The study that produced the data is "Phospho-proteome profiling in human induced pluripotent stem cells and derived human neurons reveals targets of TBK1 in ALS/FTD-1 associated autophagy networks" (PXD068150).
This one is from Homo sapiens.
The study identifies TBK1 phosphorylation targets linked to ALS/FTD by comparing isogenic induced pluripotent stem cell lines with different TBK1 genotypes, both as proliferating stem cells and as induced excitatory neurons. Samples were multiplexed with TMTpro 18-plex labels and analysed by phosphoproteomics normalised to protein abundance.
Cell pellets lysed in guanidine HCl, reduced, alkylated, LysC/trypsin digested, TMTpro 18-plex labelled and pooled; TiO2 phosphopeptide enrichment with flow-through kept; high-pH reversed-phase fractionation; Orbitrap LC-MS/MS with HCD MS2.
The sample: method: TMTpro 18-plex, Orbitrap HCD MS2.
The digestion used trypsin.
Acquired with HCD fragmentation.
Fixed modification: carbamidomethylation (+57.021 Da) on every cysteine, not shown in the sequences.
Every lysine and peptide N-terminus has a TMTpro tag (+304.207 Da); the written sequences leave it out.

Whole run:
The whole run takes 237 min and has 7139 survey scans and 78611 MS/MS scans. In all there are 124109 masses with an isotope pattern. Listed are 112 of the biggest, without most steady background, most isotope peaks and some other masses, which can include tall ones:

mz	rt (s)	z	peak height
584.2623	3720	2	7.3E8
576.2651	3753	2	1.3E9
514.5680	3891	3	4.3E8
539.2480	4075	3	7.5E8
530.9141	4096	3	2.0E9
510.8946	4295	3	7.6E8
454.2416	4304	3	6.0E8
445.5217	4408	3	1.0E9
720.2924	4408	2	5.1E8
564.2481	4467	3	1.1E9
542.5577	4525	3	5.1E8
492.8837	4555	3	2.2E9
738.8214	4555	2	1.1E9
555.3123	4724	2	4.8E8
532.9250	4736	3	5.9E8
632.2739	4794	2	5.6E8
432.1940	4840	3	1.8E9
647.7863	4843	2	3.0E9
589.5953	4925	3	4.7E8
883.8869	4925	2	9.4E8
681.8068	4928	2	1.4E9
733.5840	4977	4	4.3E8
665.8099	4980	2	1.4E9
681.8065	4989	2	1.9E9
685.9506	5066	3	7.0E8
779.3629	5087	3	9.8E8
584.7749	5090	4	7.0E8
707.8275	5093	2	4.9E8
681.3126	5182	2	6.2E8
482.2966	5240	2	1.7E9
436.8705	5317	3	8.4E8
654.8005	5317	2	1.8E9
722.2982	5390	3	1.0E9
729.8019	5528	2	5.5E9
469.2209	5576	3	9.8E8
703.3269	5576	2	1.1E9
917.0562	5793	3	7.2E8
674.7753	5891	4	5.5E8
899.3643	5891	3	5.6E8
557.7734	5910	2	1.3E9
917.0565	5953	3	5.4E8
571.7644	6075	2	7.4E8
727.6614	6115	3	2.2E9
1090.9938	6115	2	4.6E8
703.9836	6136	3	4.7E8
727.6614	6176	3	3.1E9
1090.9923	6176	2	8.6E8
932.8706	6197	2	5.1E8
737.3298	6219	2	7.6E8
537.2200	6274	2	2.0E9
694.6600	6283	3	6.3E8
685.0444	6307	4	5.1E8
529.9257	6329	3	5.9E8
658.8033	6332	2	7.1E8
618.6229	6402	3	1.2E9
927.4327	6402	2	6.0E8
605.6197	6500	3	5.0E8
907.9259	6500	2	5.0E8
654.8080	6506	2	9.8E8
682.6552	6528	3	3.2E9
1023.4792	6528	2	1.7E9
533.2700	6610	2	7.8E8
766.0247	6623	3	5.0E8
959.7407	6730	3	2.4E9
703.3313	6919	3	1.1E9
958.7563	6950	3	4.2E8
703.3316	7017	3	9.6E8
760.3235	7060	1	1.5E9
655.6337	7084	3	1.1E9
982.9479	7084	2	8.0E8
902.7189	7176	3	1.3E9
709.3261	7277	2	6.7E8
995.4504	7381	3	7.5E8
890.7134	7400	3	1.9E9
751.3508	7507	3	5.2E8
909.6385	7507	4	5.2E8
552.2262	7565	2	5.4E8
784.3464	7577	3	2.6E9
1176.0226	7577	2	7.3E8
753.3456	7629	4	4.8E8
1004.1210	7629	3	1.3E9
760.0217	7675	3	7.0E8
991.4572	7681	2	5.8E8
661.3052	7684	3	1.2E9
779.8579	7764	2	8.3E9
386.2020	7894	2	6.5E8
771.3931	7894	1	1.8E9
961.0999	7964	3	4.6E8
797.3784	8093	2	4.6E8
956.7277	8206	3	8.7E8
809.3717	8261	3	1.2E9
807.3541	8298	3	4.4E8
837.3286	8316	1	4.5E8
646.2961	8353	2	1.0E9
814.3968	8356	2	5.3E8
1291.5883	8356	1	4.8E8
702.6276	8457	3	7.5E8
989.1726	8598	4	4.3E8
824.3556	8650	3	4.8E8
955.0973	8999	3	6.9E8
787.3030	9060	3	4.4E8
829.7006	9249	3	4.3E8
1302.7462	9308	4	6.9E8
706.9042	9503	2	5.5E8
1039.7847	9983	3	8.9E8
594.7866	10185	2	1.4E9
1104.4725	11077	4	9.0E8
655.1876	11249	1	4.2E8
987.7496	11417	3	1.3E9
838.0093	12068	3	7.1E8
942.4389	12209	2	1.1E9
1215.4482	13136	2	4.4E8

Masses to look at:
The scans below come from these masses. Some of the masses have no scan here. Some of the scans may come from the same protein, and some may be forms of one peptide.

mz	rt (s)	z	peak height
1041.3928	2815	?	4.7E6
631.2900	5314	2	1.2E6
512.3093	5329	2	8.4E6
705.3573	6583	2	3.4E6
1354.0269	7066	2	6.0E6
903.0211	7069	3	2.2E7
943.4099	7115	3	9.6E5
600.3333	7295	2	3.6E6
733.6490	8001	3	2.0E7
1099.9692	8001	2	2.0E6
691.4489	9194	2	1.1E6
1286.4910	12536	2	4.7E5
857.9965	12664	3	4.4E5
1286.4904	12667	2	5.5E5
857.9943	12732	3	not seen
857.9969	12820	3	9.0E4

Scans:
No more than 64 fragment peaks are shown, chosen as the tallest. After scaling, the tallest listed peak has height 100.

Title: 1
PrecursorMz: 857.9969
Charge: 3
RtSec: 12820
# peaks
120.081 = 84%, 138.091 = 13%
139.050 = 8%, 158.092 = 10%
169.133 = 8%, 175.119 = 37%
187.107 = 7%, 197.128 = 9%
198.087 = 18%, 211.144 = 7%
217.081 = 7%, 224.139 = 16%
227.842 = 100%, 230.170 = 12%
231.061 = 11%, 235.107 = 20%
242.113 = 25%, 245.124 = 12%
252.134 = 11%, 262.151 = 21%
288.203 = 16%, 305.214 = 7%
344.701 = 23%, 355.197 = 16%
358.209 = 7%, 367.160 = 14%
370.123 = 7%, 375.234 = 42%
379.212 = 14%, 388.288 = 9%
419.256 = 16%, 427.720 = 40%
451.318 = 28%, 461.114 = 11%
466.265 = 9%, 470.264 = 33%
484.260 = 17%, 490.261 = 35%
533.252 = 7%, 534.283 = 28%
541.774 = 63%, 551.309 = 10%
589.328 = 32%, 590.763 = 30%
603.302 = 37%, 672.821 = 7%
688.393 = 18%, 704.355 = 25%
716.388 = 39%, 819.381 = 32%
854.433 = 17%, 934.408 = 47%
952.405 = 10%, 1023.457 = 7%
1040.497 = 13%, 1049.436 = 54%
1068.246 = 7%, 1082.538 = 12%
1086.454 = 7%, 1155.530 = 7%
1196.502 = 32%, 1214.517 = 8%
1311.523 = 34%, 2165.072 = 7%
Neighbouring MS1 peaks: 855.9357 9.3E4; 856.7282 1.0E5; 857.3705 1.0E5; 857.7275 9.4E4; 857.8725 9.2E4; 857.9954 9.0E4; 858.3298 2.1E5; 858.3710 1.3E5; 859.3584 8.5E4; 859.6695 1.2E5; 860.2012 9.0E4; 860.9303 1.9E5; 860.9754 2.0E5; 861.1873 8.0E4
Leading candidate: NDS[+79.9663]LS[+79.9663]S[+79.9663]LDFDDDDVDLSR
Chance of being right: 0.99
Annotated peaks: 120.081: immonium F | 158.092: y1-NH3 | 175.119: y1 | 231.061: internal-DD | 245.124: y2-NH3 | 262.151: y2 | 305.214: cleaved tag | 358.209: y3-NH3 | 375.234: y3 | 419.256: b1 | 461.114: internal-DDDD | 490.261: y4 | 534.283: b2 | 589.328: y5 | 603.302: b3-H3PO4 | 704.355: y6 | 716.388: b4-H3PO4 | 819.381: y7 | 934.408: y8 | 1049.436: y9 | 1196.502: y10 | 1311.523: y11

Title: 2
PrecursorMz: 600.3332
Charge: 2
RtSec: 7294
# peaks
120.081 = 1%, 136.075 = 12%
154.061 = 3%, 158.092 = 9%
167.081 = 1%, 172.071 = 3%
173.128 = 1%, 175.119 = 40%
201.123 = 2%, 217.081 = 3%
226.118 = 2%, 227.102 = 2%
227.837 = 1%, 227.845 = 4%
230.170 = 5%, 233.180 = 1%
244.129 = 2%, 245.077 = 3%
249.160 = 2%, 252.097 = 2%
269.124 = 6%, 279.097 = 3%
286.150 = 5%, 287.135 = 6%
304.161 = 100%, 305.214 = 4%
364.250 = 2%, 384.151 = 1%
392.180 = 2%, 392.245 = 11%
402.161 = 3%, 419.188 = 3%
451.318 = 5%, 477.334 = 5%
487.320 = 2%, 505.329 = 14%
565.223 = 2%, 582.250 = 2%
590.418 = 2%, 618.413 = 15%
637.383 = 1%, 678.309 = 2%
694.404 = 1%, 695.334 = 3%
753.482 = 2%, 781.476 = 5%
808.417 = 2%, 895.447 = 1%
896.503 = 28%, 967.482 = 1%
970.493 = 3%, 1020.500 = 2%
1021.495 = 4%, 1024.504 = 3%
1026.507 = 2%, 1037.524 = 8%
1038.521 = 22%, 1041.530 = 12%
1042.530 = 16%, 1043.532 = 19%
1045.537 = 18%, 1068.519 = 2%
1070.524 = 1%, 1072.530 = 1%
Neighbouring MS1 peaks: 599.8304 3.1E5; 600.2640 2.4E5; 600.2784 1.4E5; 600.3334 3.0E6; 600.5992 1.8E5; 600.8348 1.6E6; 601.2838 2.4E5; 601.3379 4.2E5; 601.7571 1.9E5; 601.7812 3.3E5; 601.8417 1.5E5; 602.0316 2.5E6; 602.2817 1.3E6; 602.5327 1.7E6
Leading candidate: SILYDER
Chance of being right: 0.99
Annotated peaks: 136.075: immonium Y | 158.092: y1-NH3 | 175.119: y1 | 217.081: internal-DE-CO | 245.077: internal-DE | 279.097: internal-YD | 286.150: y2-H2O | 287.135: y2-NH3 | 304.161: y2 | 305.214: cleaved tag | 364.250: a1 | 392.180: internal-LYD | 392.245: b1 | 402.161: y3-NH3 | 419.188: y3 | 477.334: a2 | 487.320: b2-H2O | 505.329: b2 | 565.223: y4-NH3 | 582.250: y4 | 590.418: a3 | 618.413: b3 | 678.309: y5-NH3 | 695.334: y5 | 753.482: a4 | 781.476: b4 | 808.417: y6 | 896.503: b5

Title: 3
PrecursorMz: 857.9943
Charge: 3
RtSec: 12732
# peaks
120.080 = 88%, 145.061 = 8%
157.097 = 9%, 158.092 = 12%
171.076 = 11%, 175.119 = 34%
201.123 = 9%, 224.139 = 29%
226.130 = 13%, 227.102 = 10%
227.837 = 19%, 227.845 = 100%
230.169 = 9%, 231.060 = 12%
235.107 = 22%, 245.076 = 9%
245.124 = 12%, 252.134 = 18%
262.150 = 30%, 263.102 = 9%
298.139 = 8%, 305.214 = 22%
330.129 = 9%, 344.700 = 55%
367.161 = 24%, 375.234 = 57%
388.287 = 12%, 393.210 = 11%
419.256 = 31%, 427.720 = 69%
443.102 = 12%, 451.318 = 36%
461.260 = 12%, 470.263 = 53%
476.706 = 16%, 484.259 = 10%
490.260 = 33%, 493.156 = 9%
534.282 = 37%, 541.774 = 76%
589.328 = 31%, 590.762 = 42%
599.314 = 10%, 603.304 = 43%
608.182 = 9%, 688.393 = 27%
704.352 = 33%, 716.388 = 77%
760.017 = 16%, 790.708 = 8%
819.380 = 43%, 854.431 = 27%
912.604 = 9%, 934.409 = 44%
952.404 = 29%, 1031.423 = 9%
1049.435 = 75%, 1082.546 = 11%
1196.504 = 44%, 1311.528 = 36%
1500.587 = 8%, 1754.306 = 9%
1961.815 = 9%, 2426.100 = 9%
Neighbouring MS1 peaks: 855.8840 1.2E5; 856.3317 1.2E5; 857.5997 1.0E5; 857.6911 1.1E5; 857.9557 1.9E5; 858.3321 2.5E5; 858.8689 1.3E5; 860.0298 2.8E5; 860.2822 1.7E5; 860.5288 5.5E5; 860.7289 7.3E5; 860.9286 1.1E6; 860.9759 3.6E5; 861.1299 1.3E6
Same precursor as scan 1. The peaks in common include scan 1's y4, y5, y6, y7, y8, y9, y10 and y11.
Leading candidate: NDS[+79.9663]LS[+79.9663]S[+79.9663]LDFDDDDVDLSR
Chance of being right: 0.99
Annotated peaks: 120.080: immonium F | 158.092: y1-NH3 | 175.119: y1 | 201.123: internal-LS | 231.060: internal-DD | 235.107: internal-DF-CO | 245.124: y2-NH3 | 262.150: y2 | 263.102: internal-DF | 305.214: cleaved tag | 330.129: internal-DDV | 375.234: y3 | 419.256: b1 | 490.260: y4 | 493.156: internal-DFDD | 534.282: b2 | 589.328: y5 | 603.304: b3-H3PO4 | 704.352: y6 | 716.388: b4-H3PO4 | 819.380: y7 | 934.409: y8 | 1031.423: y9-H2O | 1049.435: y9 | 1196.504: y10 | 1311.528: y11

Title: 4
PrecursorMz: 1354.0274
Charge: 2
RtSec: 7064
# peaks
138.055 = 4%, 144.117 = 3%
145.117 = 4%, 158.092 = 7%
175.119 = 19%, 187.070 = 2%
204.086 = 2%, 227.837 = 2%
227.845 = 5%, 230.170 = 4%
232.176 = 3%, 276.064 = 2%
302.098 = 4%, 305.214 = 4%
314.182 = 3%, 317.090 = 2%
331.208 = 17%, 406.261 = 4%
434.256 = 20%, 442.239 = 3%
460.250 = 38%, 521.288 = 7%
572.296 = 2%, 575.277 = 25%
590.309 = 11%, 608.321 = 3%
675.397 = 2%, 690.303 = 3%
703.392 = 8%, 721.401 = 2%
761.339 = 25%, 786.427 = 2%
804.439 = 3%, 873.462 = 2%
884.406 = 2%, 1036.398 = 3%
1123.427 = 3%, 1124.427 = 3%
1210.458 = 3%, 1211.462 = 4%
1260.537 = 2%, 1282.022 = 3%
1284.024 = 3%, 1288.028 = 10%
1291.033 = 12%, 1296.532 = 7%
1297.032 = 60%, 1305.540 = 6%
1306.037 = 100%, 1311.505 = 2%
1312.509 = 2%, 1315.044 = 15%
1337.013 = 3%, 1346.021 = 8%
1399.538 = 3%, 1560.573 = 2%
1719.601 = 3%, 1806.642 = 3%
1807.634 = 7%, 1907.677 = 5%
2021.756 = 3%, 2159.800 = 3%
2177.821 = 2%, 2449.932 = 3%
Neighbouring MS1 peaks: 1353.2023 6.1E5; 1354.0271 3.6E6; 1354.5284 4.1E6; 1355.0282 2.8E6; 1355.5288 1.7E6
Leading candidate: ESSIT[+79.9663]SCCSTSSCDADDEGVR
Chance of being right: 0.60
Other possibilities: ESSITS[+79.9663]CCSTSSCDADDEGVR - 0.20; ESSITSCCS[+79.9663]TSSCDADDEGVR - 0.20
Annotated peaks (first sequence): 158.092: y1-NH3 | 175.119: y1 | 302.098: internal-DAD | 305.214: cleaved tag | 314.182: y3-NH3 | 331.208: y3 | 406.261: a1 | 434.256: b1 | 442.239: y4-H2O | 460.250: y4 | 521.288: b2 | 575.277: y5 | 590.309: b3-H2O | 608.321: b3 | 690.303: y6 | 703.392: b4-H2O | 721.401: b4 | 761.339: y7 | 804.439: b5-H3PO4 | 884.406: b5-H2O | 1036.398: y9 | 1123.427: y10 | 1124.427: y10 M+1 | 1210.458: y11 | 1211.462: y11 M+1 | 1311.505: y12 | 1312.509: y12 M+1

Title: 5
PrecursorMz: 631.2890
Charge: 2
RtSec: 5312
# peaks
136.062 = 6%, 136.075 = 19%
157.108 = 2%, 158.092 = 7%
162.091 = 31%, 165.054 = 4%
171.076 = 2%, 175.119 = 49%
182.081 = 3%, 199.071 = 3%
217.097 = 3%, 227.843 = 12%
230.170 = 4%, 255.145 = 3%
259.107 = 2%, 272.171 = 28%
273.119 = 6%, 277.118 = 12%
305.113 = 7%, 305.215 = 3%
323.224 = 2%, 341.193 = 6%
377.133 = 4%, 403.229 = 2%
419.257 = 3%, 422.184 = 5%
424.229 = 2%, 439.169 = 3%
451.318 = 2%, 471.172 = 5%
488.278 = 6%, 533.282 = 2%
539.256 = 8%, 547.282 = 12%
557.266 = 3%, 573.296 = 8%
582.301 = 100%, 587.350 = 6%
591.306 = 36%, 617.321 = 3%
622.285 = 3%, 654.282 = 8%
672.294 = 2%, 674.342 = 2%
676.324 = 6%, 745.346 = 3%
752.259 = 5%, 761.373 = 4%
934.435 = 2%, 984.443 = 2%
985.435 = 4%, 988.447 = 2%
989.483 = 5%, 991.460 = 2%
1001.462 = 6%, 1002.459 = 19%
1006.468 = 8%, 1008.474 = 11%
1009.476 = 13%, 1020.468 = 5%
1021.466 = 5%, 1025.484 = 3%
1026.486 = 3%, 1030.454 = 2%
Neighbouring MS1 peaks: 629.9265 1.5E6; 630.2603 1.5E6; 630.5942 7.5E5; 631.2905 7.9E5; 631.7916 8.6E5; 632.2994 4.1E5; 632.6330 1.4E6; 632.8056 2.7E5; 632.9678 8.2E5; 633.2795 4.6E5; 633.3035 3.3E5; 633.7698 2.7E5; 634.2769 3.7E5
Leading candidate: NS[+79.9663]EGSLDR
Chance of being right: 0.95
Annotated peaks: 157.108: y1-H2O | 158.092: y1-NH3 | 175.119: y1 | 273.119: y2-NH3 | 305.215: cleaved tag | 403.229: y3 | 419.257: b1 | 488.278: b2-H3PO4 | 547.282: y5 | 582.301: parent-H3PO4++ | 617.321: b3-H3PO4 | 622.285: parent-H2O++ | 674.342: b4-H3PO4 | 676.324: y6 | 745.346: y7-H3PO4 | 761.373: b5-H3PO4 | 989.483: b7-H3PO4

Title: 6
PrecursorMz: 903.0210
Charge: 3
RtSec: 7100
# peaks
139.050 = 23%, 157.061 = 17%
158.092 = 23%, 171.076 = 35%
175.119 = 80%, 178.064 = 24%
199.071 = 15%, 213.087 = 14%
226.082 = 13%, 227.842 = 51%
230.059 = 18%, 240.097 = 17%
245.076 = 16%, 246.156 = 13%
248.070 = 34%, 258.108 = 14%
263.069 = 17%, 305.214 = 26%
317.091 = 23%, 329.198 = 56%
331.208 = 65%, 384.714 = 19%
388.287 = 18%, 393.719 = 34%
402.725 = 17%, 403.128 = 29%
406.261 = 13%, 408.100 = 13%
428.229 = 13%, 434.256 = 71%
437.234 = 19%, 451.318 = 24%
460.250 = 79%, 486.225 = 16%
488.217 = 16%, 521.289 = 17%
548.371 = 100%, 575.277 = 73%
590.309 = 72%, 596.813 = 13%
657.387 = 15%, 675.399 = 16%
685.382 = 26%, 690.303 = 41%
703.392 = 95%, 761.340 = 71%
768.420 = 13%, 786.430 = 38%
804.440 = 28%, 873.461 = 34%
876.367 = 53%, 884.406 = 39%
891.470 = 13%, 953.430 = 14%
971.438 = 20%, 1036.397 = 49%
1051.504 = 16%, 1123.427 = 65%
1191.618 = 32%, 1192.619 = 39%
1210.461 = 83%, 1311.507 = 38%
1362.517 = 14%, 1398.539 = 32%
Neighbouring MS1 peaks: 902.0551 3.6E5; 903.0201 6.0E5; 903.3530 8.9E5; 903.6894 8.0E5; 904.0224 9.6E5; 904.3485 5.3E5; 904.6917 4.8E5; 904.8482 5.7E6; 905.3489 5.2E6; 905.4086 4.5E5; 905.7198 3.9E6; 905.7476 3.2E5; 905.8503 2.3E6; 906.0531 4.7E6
Leading candidate: ESS[+79.9663]ITSCCSTSSCDADDEGVR
Chance of being right: 0.95
Annotated peaks: 158.092: y1-NH3 | 175.119: y1 | 230.059: internal-SC-H2O | 245.076: internal-DE | 248.070: internal-SC | 305.214: cleaved tag | 331.208: y3 | 406.261: a1 | 408.100: internal-SCC | 434.256: b1 | 460.250: y4 | 521.289: b2 | 575.277: y5 | 590.309: b3-H3PO4 | 690.303: y6 | 703.392: b4-H3PO4 | 761.340: y7 | 804.440: b5-H3PO4 | 876.367: y8 | 884.406: b5-H2O | 891.470: b6-H3PO4 | 971.438: b6-H2O | 1036.397: y9 | 1051.504: b7-H3PO4 | 1123.427: y10 | 1210.461: y11 | 1311.507: y12 | 1398.539: y13

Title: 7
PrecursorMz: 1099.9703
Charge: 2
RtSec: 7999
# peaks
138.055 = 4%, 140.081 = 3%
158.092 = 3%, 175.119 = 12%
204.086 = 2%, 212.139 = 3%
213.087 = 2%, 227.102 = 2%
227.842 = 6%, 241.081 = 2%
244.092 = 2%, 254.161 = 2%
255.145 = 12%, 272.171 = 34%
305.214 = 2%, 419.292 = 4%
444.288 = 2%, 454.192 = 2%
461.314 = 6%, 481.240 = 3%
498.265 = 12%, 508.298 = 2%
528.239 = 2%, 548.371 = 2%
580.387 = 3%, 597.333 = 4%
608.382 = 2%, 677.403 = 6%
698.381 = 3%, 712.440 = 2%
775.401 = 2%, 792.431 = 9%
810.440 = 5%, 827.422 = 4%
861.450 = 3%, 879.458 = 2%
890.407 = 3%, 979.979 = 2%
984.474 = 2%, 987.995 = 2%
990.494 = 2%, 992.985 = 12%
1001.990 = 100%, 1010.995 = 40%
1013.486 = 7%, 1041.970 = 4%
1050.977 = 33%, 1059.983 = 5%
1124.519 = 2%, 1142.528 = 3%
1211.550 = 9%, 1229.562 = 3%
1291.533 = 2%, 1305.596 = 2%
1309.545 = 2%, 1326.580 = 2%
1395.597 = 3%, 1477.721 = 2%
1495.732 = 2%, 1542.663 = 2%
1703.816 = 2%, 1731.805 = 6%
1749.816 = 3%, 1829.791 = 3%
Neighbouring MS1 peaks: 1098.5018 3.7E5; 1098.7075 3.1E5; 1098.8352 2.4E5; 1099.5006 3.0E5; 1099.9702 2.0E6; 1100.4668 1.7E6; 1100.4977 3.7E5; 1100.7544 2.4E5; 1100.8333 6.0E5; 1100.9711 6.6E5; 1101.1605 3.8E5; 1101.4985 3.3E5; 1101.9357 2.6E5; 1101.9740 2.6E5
Leading candidate: RFS[+79.9663]DS[+79.9663]EGEETVPEPR
Chance of being right: 0.99
Annotated peaks: 158.092: y1-NH3 | 175.119: y1 | 227.102: internal-PE | 254.161: y2-H2O | 255.145: y2-NH3 | 272.171: y2 | 305.214: cleaved tag | 461.314: b1 | 481.240: y4-NH3 | 498.265: y4 | 580.387: a2 | 597.333: y5 | 608.382: b2 | 677.403: b3-H3PO4 | 698.381: y6 | 792.431: b4-H3PO4 | 827.422: y7 | 890.407: b4 | 1013.486: y9 | 1050.977: parent-H3PO4++ | 1124.519: y10-H2O | 1142.528: y10 | 1211.550: y11-H3PO4 | 1326.580: y12-H3PO4 | 1829.791: b13-H3PO4

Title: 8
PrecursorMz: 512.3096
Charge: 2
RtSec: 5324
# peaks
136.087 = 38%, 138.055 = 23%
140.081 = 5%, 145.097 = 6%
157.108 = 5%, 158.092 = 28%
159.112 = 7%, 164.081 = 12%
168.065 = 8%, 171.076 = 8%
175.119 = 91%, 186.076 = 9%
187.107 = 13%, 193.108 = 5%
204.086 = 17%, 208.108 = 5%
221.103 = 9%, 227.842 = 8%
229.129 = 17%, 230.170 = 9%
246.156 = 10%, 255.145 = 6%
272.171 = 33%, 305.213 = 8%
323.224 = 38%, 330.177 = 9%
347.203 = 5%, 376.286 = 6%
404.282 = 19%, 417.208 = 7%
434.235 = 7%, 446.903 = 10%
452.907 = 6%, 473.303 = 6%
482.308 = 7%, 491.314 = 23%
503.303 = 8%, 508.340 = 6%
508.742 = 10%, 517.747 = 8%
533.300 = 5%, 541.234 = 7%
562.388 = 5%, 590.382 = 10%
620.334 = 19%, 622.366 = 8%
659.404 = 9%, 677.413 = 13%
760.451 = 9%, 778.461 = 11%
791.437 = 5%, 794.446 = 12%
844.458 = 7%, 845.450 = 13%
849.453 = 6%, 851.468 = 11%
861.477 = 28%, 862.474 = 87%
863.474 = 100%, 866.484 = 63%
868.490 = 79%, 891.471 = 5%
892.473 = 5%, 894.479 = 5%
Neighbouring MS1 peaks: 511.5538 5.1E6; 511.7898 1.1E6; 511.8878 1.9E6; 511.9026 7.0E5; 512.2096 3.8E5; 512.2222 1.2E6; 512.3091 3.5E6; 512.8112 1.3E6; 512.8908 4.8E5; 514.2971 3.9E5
Leading candidate: VSVSTAR
Chance of being right: 0.99
Annotated peaks: 157.108: y1-H2O | 158.092: y1-NH3 | 175.119: y1 | 229.129: y2-NH3 | 246.156: y2 | 305.213: cleaved tag | 330.177: y3-NH3 | 347.203: y3 | 376.286: a1 | 404.282: b1 | 417.208: y4-NH3 | 434.235: y4 | 473.303: b2-H2O | 491.314: b2 | 503.303: parent-H2O++ | 533.300: y5 | 562.388: a3 | 590.382: b3 | 620.334: y6 | 659.404: b4-H2O | 677.413: b4 | 760.451: b5-H2O | 778.461: b5

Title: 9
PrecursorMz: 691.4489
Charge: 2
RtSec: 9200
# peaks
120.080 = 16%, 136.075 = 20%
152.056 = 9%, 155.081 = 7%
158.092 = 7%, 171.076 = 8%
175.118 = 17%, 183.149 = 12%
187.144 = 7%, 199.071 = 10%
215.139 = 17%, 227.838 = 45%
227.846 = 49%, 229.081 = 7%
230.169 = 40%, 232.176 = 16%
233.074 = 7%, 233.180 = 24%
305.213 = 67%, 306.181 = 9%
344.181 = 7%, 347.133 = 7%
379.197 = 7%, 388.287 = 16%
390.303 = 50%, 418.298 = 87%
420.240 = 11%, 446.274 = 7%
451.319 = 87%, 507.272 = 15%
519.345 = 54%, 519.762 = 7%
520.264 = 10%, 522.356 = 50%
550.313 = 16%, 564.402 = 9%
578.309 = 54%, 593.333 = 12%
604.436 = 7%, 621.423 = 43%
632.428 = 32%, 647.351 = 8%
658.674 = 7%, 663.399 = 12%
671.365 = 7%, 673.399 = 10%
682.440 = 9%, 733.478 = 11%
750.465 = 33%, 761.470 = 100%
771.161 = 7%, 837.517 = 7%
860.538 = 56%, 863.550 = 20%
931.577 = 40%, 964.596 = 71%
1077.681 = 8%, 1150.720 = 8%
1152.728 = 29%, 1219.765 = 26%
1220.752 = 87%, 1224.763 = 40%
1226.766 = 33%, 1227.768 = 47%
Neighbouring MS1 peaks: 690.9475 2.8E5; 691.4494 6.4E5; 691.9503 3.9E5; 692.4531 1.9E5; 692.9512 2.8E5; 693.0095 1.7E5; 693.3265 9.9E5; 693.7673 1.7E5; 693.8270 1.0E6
Leading candidate: ITLEVAK
Chance of being right: 0.99
Annotated peaks: 187.144: internal-TL-CO | 215.139: internal-TL | 305.213: cleaved tag | 344.181: internal-TLE | 390.303: a1 | 418.298: b1 | 451.319: y1 | 519.345: b2 | 522.356: y2 | 604.436: a3 | 621.423: y3 | 632.428: b3 | 682.440: parent-H2O++ | 733.478: a4 | 750.465: y4 | 761.470: b4 | 860.538: b5 | 863.550: y5 | 931.577: b6 | 964.596: y6

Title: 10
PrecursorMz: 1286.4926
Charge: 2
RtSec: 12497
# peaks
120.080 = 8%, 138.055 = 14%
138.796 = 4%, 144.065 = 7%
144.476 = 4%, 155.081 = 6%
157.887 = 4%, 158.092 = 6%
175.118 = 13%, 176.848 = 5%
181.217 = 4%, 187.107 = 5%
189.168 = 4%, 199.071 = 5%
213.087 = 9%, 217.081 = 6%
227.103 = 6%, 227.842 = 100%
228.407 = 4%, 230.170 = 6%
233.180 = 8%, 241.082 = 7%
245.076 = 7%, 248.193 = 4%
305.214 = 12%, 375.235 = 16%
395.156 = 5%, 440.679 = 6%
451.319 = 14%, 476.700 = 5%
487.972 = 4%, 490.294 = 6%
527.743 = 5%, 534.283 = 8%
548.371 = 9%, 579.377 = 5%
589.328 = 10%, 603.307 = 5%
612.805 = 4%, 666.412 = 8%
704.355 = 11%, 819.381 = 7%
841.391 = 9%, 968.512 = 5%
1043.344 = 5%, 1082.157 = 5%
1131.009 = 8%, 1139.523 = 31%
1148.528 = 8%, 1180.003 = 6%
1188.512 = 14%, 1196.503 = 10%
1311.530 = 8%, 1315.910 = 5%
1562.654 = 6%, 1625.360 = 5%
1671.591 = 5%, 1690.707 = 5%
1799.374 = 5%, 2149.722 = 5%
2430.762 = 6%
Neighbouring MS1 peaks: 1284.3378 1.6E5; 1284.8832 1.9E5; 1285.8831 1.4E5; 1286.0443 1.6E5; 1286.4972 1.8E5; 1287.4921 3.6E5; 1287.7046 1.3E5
Same neutral mass as scan 1, in a different charge state, but 5 min earlier. Shared peaks include scan 1's b2, y1, y3, y5, y6, y7, y10 and y11.
Leading candidate: NDS[+79.9663]LS[+79.9663]S[+79.9663]LDFDDDDVDLSR
Chance of being right: 0.98
Annotated peaks: 120.080: immonium F | 158.092: y1-NH3 | 175.118: y1 | 305.214: cleaved tag | 375.235: y3 | 534.283: b2 | 589.328: y5 | 603.307: b3-H3PO4 | 704.355: y6 | 819.381: y7 | 1196.503: y10 | 1311.530: y11

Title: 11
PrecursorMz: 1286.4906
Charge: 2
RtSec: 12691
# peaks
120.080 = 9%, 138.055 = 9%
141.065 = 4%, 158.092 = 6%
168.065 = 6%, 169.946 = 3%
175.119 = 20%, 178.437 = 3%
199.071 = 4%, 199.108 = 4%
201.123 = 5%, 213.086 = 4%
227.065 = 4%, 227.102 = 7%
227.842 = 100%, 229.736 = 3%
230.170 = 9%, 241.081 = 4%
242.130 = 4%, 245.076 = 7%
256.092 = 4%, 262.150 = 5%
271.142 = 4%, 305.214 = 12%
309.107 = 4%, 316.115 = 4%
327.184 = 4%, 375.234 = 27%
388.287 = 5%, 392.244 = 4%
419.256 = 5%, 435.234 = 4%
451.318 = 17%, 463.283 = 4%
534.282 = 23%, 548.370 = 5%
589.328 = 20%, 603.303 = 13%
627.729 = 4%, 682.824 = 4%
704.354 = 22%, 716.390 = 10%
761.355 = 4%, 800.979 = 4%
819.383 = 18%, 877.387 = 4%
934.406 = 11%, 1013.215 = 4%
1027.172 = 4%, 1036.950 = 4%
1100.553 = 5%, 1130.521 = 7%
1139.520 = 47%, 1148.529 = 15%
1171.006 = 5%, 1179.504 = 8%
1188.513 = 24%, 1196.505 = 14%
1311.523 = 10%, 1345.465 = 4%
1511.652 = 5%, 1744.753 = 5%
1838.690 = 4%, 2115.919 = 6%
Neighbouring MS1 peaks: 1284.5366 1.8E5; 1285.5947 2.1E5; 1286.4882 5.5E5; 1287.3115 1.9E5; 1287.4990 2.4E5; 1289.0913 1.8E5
Same neutral mass as scan 1, at another charge, but 2 min earlier. Recurring here: that scan's y2, y3, y5, y6, y7, y8, y10 and y11.
Leading candidate: NDS[+79.9663]LS[+79.9663]S[+79.9663]LDFDDDDVDLSR
Chance of being right: 0.98
Annotated peaks: 120.080: immonium F | 158.092: y1-NH3 | 175.119: y1 | 262.150: y2 | 305.214: cleaved tag | 375.234: y3 | 419.256: b1 | 534.282: b2 | 589.328: y5 | 603.303: b3-H3PO4 | 704.354: y6 | 716.390: b4-H3PO4 | 819.383: y7 | 934.406: y8 | 1196.505: y10 | 1311.523: y11

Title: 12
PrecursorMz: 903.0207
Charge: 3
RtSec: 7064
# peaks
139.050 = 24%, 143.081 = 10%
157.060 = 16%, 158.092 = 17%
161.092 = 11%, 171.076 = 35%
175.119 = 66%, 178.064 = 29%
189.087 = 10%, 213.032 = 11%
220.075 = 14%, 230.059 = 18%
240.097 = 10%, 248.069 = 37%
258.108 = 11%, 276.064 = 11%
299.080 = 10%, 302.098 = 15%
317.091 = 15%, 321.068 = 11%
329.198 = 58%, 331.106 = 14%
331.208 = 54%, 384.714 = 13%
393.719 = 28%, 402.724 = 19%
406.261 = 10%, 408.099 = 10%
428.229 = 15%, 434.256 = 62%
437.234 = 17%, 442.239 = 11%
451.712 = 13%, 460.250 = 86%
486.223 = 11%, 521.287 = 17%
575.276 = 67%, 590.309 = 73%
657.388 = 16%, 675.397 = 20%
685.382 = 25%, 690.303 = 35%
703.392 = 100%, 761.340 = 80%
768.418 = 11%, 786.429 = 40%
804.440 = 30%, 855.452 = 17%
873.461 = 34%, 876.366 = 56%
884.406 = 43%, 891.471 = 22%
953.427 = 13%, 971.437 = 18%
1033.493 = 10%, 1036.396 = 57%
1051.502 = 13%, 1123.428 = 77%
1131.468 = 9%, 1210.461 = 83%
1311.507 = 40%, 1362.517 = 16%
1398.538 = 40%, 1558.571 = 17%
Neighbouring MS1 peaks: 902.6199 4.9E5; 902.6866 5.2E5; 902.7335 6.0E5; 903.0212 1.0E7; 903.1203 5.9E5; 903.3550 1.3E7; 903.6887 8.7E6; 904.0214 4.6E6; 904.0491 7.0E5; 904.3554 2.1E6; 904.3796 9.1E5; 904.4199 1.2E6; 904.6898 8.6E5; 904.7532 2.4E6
The same precursor as scan 6. Shared peaks include scan 6's y6, y7, y8, y9, y10, y11, y12 and y13.
Leading candidate: ESS[+79.9663]ITSCCSTSSCDADDEGVR
Chance of being right: 0.98
Annotated peaks: 158.092: y1-NH3 | 161.092: internal-TS-CO | 171.076: internal-TS-H2O | 175.119: y1 | 189.087: internal-TS | 220.075: internal-SC-CO | 230.059: internal-SC-H2O | 248.069: internal-SC | 276.064: internal-CD | 302.098: internal-DAD | 321.068: internal-CC | 331.208: y3 | 406.261: a1 | 408.099: internal-SCC | 434.256: b1 | 442.239: y4-H2O | 460.250: y4 | 521.287: b2 | 575.276: y5 | 590.309: b3-H3PO4 | 690.303: y6 | 703.392: b4-H3PO4 | 761.340: y7 | 804.440: b5-H3PO4 | 876.366: y8 | 884.406: b5-H2O | 891.471: b6-H3PO4 | 971.437: b6-H2O | 1036.396: y9 | 1051.502: b7-H3PO4 | 1123.428: y10 | 1131.468: b7-H2O | 1210.461: y11 | 1311.507: y12 | 1398.538: y13 | 1558.571: y14

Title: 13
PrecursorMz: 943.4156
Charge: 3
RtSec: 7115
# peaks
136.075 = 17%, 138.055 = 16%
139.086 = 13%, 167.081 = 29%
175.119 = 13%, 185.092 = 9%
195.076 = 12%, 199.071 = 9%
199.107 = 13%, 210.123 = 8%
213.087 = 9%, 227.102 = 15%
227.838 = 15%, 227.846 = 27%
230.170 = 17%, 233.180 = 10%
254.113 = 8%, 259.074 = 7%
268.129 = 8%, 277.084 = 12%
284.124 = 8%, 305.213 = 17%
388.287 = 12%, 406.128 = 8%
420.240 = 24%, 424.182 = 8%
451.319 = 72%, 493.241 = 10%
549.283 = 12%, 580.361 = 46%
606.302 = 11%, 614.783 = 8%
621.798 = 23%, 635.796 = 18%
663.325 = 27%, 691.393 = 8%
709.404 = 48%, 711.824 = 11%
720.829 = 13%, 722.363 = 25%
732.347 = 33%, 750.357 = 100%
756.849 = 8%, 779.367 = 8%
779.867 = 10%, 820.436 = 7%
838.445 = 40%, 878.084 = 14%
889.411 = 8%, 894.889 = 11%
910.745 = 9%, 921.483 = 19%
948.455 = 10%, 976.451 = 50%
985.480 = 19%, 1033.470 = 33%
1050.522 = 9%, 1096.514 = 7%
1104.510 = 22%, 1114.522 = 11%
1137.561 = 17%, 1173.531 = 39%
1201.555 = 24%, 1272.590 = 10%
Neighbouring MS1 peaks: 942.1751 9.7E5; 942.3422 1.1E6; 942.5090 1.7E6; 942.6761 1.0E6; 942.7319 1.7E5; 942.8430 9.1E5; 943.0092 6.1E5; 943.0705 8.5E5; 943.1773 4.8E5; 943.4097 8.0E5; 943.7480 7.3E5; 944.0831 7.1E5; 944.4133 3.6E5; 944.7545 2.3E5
Leading candidate: DEGGSPEGAS[+79.9663]PSTASEM[+15.9949]EEEK
Chance of being right: 0.99
Annotated peaks: 167.081: internal-SP-H2O | 185.092: internal-SP | 199.107: internal-PE-CO | 227.102: internal-PE | 259.074: internal-EM[+15.9949]-H2O | 277.084: internal-EM[+15.9949] | 284.124: internal-PEG | 305.213: cleaved tag | 406.128: internal-EM[+15.9949]E | 420.240: b1 | 451.319: y1 | 493.241: y5++ | 549.283: b2 | 580.361: y2 | 606.302: b3 | 663.325: b4 | 691.393: y3-H2O | 709.404: y3 | 722.363: a5 | 732.347: b5-H2O | 750.357: b5 | 779.367: y11++ | 779.867: y11++ M+1 | 820.436: y4-H2O | 838.445: y4 | 910.745: parent-H3PO4+++ | 921.483: y5-CH4SO | 948.455: a7 | 976.451: b7 | 985.480: y5 | 1033.470: b8 | 1050.522: y6-CH4SO | 1096.514: y6-H2O | 1104.510: b9 | 1114.522: y6 | 1137.561: y7-CH4SO | 1173.531: b10-H3PO4 | 1201.555: y7 | 1272.590: y8

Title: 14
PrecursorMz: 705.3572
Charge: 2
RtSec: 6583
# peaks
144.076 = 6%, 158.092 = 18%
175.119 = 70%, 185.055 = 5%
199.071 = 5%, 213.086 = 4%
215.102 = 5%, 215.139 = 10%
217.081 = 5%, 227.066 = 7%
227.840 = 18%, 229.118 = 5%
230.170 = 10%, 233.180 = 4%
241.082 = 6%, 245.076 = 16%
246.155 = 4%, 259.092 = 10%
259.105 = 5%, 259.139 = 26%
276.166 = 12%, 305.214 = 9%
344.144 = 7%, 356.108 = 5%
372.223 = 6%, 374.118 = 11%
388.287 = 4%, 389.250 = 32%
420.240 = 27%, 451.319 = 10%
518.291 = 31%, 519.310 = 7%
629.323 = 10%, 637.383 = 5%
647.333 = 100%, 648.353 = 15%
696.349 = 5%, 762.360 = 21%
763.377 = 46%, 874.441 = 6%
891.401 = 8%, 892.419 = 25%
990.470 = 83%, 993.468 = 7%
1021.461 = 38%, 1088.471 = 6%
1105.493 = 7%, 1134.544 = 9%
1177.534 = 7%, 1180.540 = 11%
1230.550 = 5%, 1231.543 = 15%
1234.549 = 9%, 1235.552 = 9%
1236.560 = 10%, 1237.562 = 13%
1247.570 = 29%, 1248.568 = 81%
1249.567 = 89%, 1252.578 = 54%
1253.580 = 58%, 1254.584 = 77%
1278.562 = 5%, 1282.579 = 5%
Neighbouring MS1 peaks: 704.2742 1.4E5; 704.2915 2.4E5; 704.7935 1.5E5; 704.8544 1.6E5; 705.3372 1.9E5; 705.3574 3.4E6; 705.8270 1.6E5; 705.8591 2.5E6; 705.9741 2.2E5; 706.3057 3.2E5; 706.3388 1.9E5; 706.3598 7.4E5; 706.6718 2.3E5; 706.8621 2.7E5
Leading candidate: DVEDEELTR
Chance of being right: 0.99
Annotated peaks: 158.092: y1-NH3 | 175.119: y1 | 215.139: internal-LT | 217.081: internal-ED-CO | 227.066: internal-ED-H2O | 229.118: internal-VE | 241.082: internal-EE-H2O | 245.076: internal-ED | 259.092: internal-EE | 259.139: y2-NH3 | 276.166: y2 | 305.214: cleaved tag | 344.144: internal-VED | 356.108: internal-EDE-H2O | 372.223: y3-NH3 | 374.118: internal-EDE | 389.250: y3 | 420.240: b1 | 518.291: y4 | 519.310: b2 | 629.323: y5-H2O | 647.333: y5 | 648.353: b3 | 696.349: parent-H2O++ | 762.360: y6 | 763.377: b4 | 891.401: y7 | 892.419: b5 | 990.470: y8 | 993.468: a6 | 1021.461: b6 | 1134.544: b7

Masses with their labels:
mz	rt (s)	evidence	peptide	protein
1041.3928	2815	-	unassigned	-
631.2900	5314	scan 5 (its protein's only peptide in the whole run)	NS[+79.9663]EGSLDR	USP11 (rests on one peptide)
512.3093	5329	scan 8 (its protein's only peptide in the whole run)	VSVSTAR	GTF3C4 (rests on one peptide)
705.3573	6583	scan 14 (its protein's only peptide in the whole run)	DVEDEELTR	RBM45 (rests on one peptide)
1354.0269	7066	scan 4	ESSIT[+79.9663]SCCSTSSCDADDEGVR (site uncertain)	LCMT1
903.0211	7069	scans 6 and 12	ESS[+79.9663]ITSCCSTSSCDADDEGVR	LCMT1
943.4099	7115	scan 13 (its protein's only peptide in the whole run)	DEGGSPEGAS[+79.9663]PSTASEM[+15.9949]EEEK	PNPLA6 (rests on one peptide)
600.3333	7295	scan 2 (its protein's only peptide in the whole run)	SILYDER	PSMA2 (rests on one peptide)
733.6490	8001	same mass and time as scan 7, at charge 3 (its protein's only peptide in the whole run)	RFS[+79.9663]DS[+79.9663]EGEETVPEPR	CLN3 (rests on one peptide)
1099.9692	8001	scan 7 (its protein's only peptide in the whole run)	RFS[+79.9663]DS[+79.9663]EGEETVPEPR	CLN3 (rests on one peptide)
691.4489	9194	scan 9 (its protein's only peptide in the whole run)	ITLEVAK	ATP6V1A (rests on one peptide)
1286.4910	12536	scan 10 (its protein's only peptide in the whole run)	NDS[+79.9663]LS[+79.9663]S[+79.9663]LDFDDDDVDLSR	APC (rests on one peptide)
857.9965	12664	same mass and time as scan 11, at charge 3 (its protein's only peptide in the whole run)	NDS[+79.9663]LS[+79.9663]S[+79.9663]LDFDDDDVDLSR	APC (rests on one peptide)
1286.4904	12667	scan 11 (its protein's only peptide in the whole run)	NDS[+79.9663]LS[+79.9663]S[+79.9663]LDFDDDDVDLSR	APC (rests on one peptide)
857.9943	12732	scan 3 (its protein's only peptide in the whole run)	NDS[+79.9663]LS[+79.9663]S[+79.9663]LDFDDDDVDLSR	APC (rests on one peptide)
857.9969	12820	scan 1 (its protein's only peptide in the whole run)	NDS[+79.9663]LS[+79.9663]S[+79.9663]LDFDDDDVDLSR	APC (rests on one peptide)